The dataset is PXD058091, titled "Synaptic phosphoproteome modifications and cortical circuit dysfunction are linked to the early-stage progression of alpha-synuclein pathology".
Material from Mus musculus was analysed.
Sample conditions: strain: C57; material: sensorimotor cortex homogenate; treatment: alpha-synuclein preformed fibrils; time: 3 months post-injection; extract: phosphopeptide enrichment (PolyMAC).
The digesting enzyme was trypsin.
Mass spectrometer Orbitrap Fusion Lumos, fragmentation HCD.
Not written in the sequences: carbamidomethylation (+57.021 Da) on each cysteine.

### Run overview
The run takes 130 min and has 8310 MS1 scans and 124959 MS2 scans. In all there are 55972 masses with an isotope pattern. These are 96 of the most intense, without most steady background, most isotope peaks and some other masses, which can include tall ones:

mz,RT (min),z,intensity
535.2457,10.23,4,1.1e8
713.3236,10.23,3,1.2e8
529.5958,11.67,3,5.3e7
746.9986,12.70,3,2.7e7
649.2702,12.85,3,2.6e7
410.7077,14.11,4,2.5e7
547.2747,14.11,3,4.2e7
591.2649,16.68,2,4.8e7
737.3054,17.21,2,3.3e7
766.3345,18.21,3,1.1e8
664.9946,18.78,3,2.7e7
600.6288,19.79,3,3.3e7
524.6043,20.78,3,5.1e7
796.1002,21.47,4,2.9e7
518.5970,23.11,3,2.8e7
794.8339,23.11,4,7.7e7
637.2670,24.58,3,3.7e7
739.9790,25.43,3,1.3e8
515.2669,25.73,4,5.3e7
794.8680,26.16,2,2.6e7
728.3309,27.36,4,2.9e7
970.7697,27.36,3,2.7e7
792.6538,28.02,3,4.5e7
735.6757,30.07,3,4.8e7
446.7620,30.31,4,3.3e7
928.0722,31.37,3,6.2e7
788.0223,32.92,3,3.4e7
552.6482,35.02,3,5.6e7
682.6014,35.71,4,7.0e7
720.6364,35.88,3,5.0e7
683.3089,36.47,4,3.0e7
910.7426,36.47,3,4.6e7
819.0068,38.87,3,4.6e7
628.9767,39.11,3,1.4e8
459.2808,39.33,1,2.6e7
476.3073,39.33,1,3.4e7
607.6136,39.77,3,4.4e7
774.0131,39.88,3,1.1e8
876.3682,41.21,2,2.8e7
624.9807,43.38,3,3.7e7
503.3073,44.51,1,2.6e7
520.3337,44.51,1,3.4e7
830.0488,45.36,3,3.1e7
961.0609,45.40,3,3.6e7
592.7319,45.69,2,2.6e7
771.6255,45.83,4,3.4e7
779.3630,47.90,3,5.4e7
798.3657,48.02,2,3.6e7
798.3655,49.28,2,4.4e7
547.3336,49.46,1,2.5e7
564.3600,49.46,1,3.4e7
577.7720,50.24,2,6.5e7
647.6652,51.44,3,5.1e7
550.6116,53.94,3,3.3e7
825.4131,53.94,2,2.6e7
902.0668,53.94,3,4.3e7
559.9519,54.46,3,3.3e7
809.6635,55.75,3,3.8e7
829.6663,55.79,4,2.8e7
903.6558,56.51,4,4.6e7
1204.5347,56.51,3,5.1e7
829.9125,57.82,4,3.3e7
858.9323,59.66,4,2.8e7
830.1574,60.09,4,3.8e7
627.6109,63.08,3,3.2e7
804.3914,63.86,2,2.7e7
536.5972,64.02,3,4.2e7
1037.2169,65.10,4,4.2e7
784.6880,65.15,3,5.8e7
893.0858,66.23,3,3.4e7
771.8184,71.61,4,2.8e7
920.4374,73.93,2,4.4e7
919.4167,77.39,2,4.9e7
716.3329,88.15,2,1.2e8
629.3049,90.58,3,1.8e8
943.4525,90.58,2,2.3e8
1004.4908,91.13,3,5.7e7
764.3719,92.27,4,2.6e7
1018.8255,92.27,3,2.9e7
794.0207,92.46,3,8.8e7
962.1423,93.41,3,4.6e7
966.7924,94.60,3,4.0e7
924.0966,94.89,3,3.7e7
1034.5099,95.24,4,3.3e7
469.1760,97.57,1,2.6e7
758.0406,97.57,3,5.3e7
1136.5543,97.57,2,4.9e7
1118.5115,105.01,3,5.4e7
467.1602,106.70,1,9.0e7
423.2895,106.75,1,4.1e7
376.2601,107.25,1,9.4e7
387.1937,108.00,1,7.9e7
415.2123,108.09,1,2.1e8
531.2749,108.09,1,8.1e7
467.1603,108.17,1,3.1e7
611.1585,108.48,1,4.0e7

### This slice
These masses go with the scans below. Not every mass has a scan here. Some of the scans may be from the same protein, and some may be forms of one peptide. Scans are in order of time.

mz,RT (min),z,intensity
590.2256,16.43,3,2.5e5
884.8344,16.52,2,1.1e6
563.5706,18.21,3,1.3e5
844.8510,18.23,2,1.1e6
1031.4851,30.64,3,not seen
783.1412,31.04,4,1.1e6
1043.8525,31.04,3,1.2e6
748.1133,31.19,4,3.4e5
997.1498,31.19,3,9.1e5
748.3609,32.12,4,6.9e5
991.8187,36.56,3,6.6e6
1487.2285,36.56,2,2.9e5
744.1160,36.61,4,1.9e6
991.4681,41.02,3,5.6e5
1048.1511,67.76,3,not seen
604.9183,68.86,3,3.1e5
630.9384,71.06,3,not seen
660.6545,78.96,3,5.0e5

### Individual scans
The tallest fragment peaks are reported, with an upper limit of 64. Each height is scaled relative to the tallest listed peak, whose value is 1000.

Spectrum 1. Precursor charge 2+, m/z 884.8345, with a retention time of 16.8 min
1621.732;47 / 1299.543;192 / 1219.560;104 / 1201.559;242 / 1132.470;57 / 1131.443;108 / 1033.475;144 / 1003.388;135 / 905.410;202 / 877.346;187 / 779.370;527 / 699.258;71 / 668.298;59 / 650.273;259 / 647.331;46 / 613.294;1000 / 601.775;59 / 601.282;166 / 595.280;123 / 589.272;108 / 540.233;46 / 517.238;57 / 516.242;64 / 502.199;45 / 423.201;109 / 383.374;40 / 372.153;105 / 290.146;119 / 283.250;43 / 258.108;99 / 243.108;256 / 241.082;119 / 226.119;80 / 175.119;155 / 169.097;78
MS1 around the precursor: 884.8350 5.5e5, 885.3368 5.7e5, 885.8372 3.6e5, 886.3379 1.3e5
Putative peptide: GGQEPAGAGS[+79.9663]PS[+79.9663]PPEDR, 99%
Peak identities:
- 613.294: y5
- 779.370: y7-H3PO4
- 650.273: y13-H3PO4++
- 243.108: b3
- 1299.543: y13-H3PO4
- 877.346: y7
- 175.119: y1
- 1003.388: y9-H3PO4
- 595.280: y5-H2O
- 290.146: y2
- 1131.443: y11-H3PO4
- 372.153: b4
- 258.108: int QE
- 226.119: int PAG
- 169.097: int PA
- 699.258: y13++
- 516.242: y4
- 668.298: b8
- 502.199: y9-H3PO4++

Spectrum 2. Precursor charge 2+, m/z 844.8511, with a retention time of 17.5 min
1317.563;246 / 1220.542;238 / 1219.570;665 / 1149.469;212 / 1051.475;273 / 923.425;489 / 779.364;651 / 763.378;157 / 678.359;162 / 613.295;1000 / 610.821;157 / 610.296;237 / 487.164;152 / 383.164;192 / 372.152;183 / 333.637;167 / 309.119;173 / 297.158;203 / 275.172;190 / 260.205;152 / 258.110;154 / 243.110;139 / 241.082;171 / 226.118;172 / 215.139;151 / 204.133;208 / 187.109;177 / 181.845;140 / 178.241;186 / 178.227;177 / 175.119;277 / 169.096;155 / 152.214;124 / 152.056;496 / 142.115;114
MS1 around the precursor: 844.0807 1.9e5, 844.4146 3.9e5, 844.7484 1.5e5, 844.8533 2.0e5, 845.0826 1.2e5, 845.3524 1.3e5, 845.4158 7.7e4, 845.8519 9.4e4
Relative to scan 1, the neutral mass is about 79.97 Da lighter. Shared peaks include scan 1's b3, b4, y1 and y5.
Putative peptide: GGQEPAGAGSPS[+79.9663]PPEDR, 85%; or GGQEPAGAGS[+79.9663]PSPPEDR, 5%
Peak identities for the leading candidate:
- 613.295: y5
- 1219.570: y13-H3PO4
- 779.364: y7-H3PO4
- 923.425: y9-H3PO4
- 175.119: y1
- 1051.475: y11-H3PO4
- 1317.563: y13
- 610.296: y13-H3PO4++
- 1149.469: y11
- 297.158: int PAGA
- 372.152: b4
- 226.118: int PAG
- 169.096: int PA
- 258.110: int QE
- 243.110: b3

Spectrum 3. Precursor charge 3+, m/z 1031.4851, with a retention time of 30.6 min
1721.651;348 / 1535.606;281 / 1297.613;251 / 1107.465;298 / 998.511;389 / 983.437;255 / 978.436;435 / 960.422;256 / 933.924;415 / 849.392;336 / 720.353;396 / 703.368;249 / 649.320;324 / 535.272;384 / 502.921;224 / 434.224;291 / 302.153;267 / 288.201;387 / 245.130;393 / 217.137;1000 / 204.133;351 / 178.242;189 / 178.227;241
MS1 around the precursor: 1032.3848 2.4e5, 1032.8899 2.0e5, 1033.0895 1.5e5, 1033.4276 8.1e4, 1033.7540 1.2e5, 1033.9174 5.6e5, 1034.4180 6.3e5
Putative peptide: QQQILLEKKMLGEDSDEEEEANTTEGK, 90%
Peak identities:
- 217.137: int ML-CO
- 978.436: y9
- 720.353: y7
- 245.130: int ML
- 535.272: y5
- 204.133: y2
- 1721.651: y16-H2O
- 849.392: y8
- 649.320: y6
- 1107.465: y10
- 434.224: y4
- 1535.606: y14-H2O
- 302.153: int MLG
- 960.422: y9-H2O

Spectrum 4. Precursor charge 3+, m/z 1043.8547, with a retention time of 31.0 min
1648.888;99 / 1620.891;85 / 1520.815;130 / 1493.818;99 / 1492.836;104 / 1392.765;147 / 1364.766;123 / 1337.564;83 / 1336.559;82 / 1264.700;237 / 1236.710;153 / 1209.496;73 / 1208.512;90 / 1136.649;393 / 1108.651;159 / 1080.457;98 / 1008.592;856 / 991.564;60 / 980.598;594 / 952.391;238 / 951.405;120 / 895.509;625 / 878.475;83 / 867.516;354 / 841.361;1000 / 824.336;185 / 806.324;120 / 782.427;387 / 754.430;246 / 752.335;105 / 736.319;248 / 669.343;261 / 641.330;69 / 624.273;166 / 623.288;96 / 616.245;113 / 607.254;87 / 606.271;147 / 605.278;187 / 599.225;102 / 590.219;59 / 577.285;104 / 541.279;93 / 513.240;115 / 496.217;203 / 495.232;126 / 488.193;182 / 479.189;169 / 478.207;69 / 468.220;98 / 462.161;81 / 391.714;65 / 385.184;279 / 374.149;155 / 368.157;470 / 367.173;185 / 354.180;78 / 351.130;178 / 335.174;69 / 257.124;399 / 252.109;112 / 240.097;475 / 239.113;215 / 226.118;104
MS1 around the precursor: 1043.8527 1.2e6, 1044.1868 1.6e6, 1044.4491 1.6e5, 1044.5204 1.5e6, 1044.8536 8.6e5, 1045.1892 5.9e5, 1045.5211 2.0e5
Putative peptide: RQQQQLLIQQQQQQQQQQPQQNHMS, 99%
Peak identities:
- 841.361: y7
- 1008.592: b8
- 895.509: b7
- 980.598: a8
- 257.124: int QQ
- 1136.649: b9
- 782.427: b6
- 867.516: a7
- 385.184: int QQQ
- 669.343: b5
- 736.319: int PQQNHM
- 754.430: a6
- 952.391: y8-NH3
- 1264.700: b10
- 605.278: int PQQNH
- 824.336: y7-NH3
- 488.193: y4
- 1108.651: a9
- 374.149: y3
- 1236.710: a10
- 1392.765: b11
- 1520.815: b12
- 1364.766: a11
- 951.405: y8-H2O
- 513.240: int QQQQ
- 616.245: y5
- 252.109: int NH
- 226.118: int QP
- 1492.836: a12
- 599.225: y5-NH3
- 1648.888: b13
- 468.220: int PQQN
- 1080.457: y9-NH3
- 541.279: b4
- 1208.512: y10-NH3
- 1620.891: a13
- 878.475: b7-NH3
- 1337.564: y11-NH3 M+1
- 1336.559: y11-NH3
- 335.174: b5++
- 391.714: b6++
- 991.564: b8-NH3

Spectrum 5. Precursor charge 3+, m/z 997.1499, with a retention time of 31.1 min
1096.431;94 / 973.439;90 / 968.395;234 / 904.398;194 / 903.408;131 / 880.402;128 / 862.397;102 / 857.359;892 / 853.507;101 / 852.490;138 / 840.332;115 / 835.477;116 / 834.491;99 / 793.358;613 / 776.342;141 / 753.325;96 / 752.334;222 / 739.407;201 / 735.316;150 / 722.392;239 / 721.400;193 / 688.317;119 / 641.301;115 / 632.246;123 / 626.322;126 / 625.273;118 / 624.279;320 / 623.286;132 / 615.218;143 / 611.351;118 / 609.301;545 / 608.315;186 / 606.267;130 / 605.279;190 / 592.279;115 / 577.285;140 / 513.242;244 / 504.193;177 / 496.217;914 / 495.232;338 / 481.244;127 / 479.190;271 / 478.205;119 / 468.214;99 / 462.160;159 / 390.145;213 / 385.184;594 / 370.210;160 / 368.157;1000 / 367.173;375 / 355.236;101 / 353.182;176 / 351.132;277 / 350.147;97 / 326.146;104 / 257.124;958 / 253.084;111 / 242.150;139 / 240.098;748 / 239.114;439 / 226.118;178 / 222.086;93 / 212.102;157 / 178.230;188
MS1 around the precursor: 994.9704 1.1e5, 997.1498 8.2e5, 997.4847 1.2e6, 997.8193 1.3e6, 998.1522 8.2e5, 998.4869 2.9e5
Putative peptide: QQQQLLIQQQQQQQQQQPQQNHM[+15.9949]S, 90%
Peak identities:
- 368.157: b3-NH3
- 257.124: b2
- 496.217: b4-NH3
- 857.359: y7
- 240.098: b2-NH3
- 793.358: y7-CH4SO
- 385.184: b3
- 609.301: b5-NH3
- 239.114: b2-H2O
- 367.173: b3-H2O
- 495.232: b4-H2O
- 513.242: b4
- 722.392: b6-NH3
- 968.395: y8-NH3
- 390.145: y3
- 739.407: b6
- 721.400: b6-H2O
- 605.279: int PQQNH
- 608.315: b5-H2O
- 226.118: int QP
- 504.193: y4
- 370.210: int QQL
- 615.218: y5-NH3
- 242.150: int QL
- 852.490: b7
- 626.322: b5
- 632.246: y5
- 835.477: b7-NH3
- 840.332: y7-NH3
- 253.084: y2
- 326.146: y3-CH4SO
- 355.236: int QLL
- 834.491: b7-H2O

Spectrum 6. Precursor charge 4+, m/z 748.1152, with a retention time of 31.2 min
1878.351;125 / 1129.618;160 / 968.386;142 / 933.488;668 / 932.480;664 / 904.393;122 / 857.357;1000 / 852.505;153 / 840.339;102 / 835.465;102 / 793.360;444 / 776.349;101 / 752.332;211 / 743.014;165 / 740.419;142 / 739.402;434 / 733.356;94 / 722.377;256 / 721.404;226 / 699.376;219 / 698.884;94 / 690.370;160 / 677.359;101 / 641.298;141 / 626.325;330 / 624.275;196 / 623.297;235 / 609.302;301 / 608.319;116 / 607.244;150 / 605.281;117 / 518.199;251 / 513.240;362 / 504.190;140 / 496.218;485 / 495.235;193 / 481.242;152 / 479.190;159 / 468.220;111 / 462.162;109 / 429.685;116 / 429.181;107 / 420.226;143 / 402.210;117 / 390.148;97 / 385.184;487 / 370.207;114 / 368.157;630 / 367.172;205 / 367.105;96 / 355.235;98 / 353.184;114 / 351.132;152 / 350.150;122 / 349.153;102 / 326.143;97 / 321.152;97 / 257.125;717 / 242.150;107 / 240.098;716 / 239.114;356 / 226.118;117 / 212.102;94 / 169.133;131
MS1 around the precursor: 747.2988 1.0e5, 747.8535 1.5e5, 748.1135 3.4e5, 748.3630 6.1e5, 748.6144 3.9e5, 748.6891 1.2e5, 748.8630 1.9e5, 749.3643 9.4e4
Same neutral mass as scan 5, in a different charge state and at about the same time. The peaks in common include that scan's b3, b4, b5, b6, b7, y3, y4 and y7.
Putative peptide: QQQQLLIQQQQQQQQQQPQQNHM[+15.9949]S, 90%
Peak identities:
- 857.357: y7
- 257.125: b2
- 240.098: b2-NH3
- 368.157: b3-NH3
- 385.184: b3
- 496.218: b4-NH3
- 793.360: y7-CH4SO
- 739.402: b6
- 513.240: b4
- 239.114: b2-H2O
- 626.325: b5
- 609.302: b5-NH3
- 722.377: b6-NH3
- 721.404: b6-H2O
- 367.172: b3-H2O
- 495.235: b4-H2O
- 852.505: b7
- 968.386: y8-NH3
- 504.190: y4
- 605.281: int PQQNH
- 226.118: int QP
- 429.685: y7++ M+1
- 608.319: b5-H2O
- 370.207: int QQL
- 468.220: int PQQN
- 242.150: int QL
- 429.181: y7++
- 835.465: b7-NH3
- 840.339: y7-NH3
- 355.235: int QLL
- 390.148: y3

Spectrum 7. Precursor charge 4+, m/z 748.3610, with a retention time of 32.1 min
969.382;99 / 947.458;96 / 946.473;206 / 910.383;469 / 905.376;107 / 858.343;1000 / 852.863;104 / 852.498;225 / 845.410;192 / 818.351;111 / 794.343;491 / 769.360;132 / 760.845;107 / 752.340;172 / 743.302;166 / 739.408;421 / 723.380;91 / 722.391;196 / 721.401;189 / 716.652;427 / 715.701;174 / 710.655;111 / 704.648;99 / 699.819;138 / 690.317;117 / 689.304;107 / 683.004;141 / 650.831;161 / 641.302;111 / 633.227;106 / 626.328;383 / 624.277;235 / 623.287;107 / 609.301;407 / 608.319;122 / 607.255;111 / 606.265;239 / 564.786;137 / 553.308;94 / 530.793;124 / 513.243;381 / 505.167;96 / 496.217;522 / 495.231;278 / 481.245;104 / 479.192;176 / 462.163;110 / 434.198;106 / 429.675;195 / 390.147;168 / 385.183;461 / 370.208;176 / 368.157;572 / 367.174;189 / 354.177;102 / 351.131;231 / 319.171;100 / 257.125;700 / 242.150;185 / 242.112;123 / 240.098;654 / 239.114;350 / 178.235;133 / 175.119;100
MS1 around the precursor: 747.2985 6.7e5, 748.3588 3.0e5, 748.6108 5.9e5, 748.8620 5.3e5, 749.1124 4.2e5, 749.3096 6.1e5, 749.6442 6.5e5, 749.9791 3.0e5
Compared with scan 6, this peptide measures about 0.98 Da heavier. The peaks in common include that scan's b2, b3, b4, b5, b6, b7 and y3. Shifted by that mass, divided by the ion's charge: that scan's y4 to 505.167, y7 to 858.343, y7++ to 429.675.
Putative peptide: QQQQLLIQQQQQQQQQQPQQN[+0.9840]HM[+15.9949]S, 80%; or QQQQLLIQQQQQQQQQQPQQ[+0.9840]NHM[+15.9949]S, 5%
Peak identities for the leading candidate:
- 858.343: y7
- 257.125: b2
- 240.098: b2-NH3
- 368.157: b3-NH3
- 496.217: b4-NH3
- 794.343: y7-CH4SO
- 385.183: b3
- 739.408: b6
- 609.301: b5-NH3
- 626.328: b5
- 513.243: b4
- 239.114: b2-H2O
- 495.231: b4-H2O
- 606.265: int PQQN[+0.9840]H
- 852.498: b7
- 722.391: b6-NH3
- 429.675: y7++
- 367.174: b3-H2O
- 721.401: b6-H2O
- 242.150: int QL
- 370.208: int QQL
- 390.147: y3
- 608.319: b5-H2O
- 633.227: y5
- 354.177: int QQP
- 969.382: y8-NH3
- 505.167: y4

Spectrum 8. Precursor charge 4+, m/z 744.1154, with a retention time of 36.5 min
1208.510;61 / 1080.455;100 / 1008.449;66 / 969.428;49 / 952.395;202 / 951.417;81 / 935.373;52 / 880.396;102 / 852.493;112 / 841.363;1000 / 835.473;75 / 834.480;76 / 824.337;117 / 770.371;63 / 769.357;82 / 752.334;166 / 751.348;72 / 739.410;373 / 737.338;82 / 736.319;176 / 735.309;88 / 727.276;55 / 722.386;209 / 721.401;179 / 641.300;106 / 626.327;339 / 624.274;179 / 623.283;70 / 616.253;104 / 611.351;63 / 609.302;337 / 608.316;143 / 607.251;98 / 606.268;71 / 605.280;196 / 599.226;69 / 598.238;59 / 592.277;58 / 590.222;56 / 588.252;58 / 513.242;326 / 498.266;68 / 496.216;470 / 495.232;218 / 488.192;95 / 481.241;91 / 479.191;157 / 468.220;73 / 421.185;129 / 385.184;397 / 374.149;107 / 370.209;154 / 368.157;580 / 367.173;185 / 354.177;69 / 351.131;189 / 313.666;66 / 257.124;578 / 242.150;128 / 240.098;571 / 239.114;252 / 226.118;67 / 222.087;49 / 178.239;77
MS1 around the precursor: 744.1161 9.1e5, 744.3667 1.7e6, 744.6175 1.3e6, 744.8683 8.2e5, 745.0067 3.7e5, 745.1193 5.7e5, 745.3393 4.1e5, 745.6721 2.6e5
Relative to scan 5, the neutral mass is about 16.00 Da lighter. Recurring here: that scan's b2, b3, b4, b5, b6 and b7. Moved by the same mass: that scan's y3 to 374.149, y4 to 488.192, y5 to 616.253, y7 to 841.363.
Putative peptide: QQQQLLIQQQQQQQQQQPQQNHMS, 90%
Peak identities:
- 841.363: y7
- 368.157: b3-NH3
- 257.124: b2
- 240.098: b2-NH3
- 496.216: b4-NH3
- 385.184: b3
- 739.410: b6
- 626.327: b5
- 609.302: b5-NH3
- 513.242: b4
- 239.114: b2-H2O
- 495.232: b4-H2O
- 722.386: b6-NH3
- 952.395: y8-NH3
- 605.280: int PQQNH
- 367.173: b3-H2O
- 721.401: b6-H2O
- 736.319: int PQQNHM
- 370.209: int QQL
- 608.316: b5-H2O
- 421.185: y7++
- 242.150: int QL
- 824.337: y7-NH3
- 852.493: b7
- 374.149: y3
- 616.253: y5
- 1080.455: y9-NH3
- 488.192: y4
- 951.417: y8-H2O
- 834.480: b7-H2O
- 835.473: b7-NH3
- 468.220: int PQQN
- 354.177: int QQP
- 599.226: y5-NH3
- 498.266: int QQQL
- 226.118: int QP
- 1208.510: y10-NH3
- 598.238: y5-H2O
- 727.276: y6-NH3
- 969.428: y8

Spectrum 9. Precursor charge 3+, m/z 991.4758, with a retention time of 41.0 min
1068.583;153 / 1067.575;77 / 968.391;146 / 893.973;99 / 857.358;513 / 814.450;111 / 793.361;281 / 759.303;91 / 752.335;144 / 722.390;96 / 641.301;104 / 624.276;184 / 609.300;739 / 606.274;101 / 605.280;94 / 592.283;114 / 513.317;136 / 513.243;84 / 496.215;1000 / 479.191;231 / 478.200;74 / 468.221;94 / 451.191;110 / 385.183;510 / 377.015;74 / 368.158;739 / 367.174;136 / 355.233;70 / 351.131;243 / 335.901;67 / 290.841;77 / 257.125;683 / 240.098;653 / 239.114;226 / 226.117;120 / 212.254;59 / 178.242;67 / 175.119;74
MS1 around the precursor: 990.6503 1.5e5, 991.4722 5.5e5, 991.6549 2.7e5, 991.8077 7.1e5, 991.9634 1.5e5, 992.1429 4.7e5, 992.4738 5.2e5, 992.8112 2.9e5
Relative to scan 5, this peptide measures about 17.02 Da lighter. Shared peaks include that scan's y7. Moved by the same mass: scan 5's b2 to 240.098, b3 to 368.158, b4 to 496.215, b5 to 609.300, b6 to 722.390.
Putative peptide: [-17.0265]-QQQQLLIQQQQQQQQQQPQQNHM[+15.9949]S, 90%
Peak identities:
- 496.215: b4
- 368.158: b3
- 609.300: b5
- 257.125: int QQ
- 240.098: b2
- 857.358: y7
- 385.183: int QQQ
- 793.361: y7-CH4SO
- 351.131: b3-NH3
- 479.191: b4-NH3
- 968.391: y8-NH3
- 226.117: int QP
- 722.390: b6
- 468.221: a4
- 605.280: int PQQNH
- 513.243: int QQQQ
- 478.200: b4-H2O
- 355.233: int QLL

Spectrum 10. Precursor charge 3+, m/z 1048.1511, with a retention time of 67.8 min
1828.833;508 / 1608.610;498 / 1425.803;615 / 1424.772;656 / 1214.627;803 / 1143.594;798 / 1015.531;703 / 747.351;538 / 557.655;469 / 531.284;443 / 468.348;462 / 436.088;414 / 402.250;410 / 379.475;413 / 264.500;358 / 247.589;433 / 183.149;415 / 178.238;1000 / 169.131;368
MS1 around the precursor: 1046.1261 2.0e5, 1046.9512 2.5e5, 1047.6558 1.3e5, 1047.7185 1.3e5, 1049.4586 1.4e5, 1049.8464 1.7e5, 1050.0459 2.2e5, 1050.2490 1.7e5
Putative peptide: SVVNS[+79.9663]PHHSTQSDTCPLAQEEILEINR at M+1, 30%; or S[+79.9663]VVNSPHHSTQSDTCPLAQEEILEINR at M+1, 15%
Peak identities for the leading candidate:
- 1214.627: y10
- 1143.594: y9
- 1015.531: y8
- 1424.772: y12
- 531.284: y4
- 402.250: y3

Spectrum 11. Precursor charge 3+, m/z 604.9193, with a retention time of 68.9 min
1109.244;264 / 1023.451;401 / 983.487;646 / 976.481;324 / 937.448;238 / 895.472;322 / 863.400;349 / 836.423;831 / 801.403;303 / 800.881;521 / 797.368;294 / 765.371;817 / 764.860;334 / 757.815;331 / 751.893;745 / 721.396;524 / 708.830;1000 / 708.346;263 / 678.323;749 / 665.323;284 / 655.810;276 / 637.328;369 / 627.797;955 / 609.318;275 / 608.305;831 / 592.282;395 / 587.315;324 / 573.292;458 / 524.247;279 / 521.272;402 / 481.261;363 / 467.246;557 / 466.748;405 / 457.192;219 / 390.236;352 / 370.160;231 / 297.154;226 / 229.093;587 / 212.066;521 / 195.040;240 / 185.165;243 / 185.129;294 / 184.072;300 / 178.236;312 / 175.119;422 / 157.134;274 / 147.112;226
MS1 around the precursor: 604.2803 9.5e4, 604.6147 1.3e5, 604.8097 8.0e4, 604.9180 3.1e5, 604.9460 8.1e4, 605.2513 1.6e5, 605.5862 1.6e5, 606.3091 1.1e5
Putative peptide: NNMTAS[+79.9663]MFDLSMKDK, 99%
Peak identities:
- 627.797: y11-H3PO4++
- 608.305: y5
- 836.423: y7
- 678.323: y12-H3PO4++
- 983.487: y8
- 229.093: b2
- 721.396: y6
- 212.066: b2-NH3
- 521.272: y4
- 592.282: y10-H3PO4++
- 390.236: y3
- 147.112: y1

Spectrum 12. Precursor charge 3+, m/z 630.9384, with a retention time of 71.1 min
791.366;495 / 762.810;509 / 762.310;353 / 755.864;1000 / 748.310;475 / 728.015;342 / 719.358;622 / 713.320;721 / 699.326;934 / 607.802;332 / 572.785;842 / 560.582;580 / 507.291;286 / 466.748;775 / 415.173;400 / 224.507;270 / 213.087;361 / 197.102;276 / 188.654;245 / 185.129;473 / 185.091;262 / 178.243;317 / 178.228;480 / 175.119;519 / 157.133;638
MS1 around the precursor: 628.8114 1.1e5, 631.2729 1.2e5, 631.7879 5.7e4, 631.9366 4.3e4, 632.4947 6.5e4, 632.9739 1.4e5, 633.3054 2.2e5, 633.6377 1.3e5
Putative peptide: LALS[+79.9663]DS[+79.9663]PDGRPGGFWR, 90%
Peak identities:
- 572.785: y10++
- 466.748: y8++
- 157.133: a2
- 719.358: y6
- 175.119: y1
- 748.310: y13-H3PO4++
- 185.129: b2

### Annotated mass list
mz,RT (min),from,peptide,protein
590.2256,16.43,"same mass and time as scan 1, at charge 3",GGQEPAGAGS[+79.9663]PS[+79.9663]PPEDR,Pcdh1
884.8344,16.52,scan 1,GGQEPAGAGS[+79.9663]PS[+79.9663]PPEDR,Pcdh1
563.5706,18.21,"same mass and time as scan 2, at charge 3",GGQEPAGAGSPS[+79.9663]PPEDR (site uncertain),Pcdh1
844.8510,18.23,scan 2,GGQEPAGAGSPS[+79.9663]PPEDR (site uncertain),Pcdh1
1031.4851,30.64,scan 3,QQQILLEKKMLGEDSDEEEEANTTEGK,Slc4a1ap
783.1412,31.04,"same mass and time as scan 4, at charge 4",RQQQQLLIQQQQQQQQQQPQQNHMS,Lin7a
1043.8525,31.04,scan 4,RQQQQLLIQQQQQQQQQQPQQNHMS,Lin7a
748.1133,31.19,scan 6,QQQQLLIQQQQQQQQQQPQQNHM[+15.9949]S,Lin7a
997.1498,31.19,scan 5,QQQQLLIQQQQQQQQQQPQQNHM[+15.9949]S,Lin7a
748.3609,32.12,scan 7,QQQQLLIQQQQQQQQQQPQQN[+0.9840]HM[+15.9949]S (site uncertain),Lin7a
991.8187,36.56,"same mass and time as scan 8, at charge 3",QQQQLLIQQQQQQQQQQPQQNHMS,Lin7a
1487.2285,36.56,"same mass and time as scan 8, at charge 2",QQQQLLIQQQQQQQQQQPQQNHMS,Lin7a
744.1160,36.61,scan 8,QQQQLLIQQQQQQQQQQPQQNHMS,Lin7a
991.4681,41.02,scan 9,[-17.0265]-QQQQLLIQQQQQQQQQQPQQNHM[+15.9949]S,Lin7a
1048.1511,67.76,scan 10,SVVNS[+79.9663]PHHSTQSDTCPLAQEEILEINR at M+1 (only a guess),"Kcnc1, if the peptide is right"
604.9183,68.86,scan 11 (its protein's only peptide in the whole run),NNMTAS[+79.9663]MFDLSMKDK,Rab11fip1 (or a close relative) (rests on one peptide)
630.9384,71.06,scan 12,LALS[+79.9663]DS[+79.9663]PDGRPGGFWR,Kcnc1
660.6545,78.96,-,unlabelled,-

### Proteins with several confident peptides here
- Scans 4, 5, 6, 7, 8 and 9: 2 peptides of Protein lin-7 homolog A (Lin7a, Q8JZS0). These scans cover residues 209-233 of its 233 residues.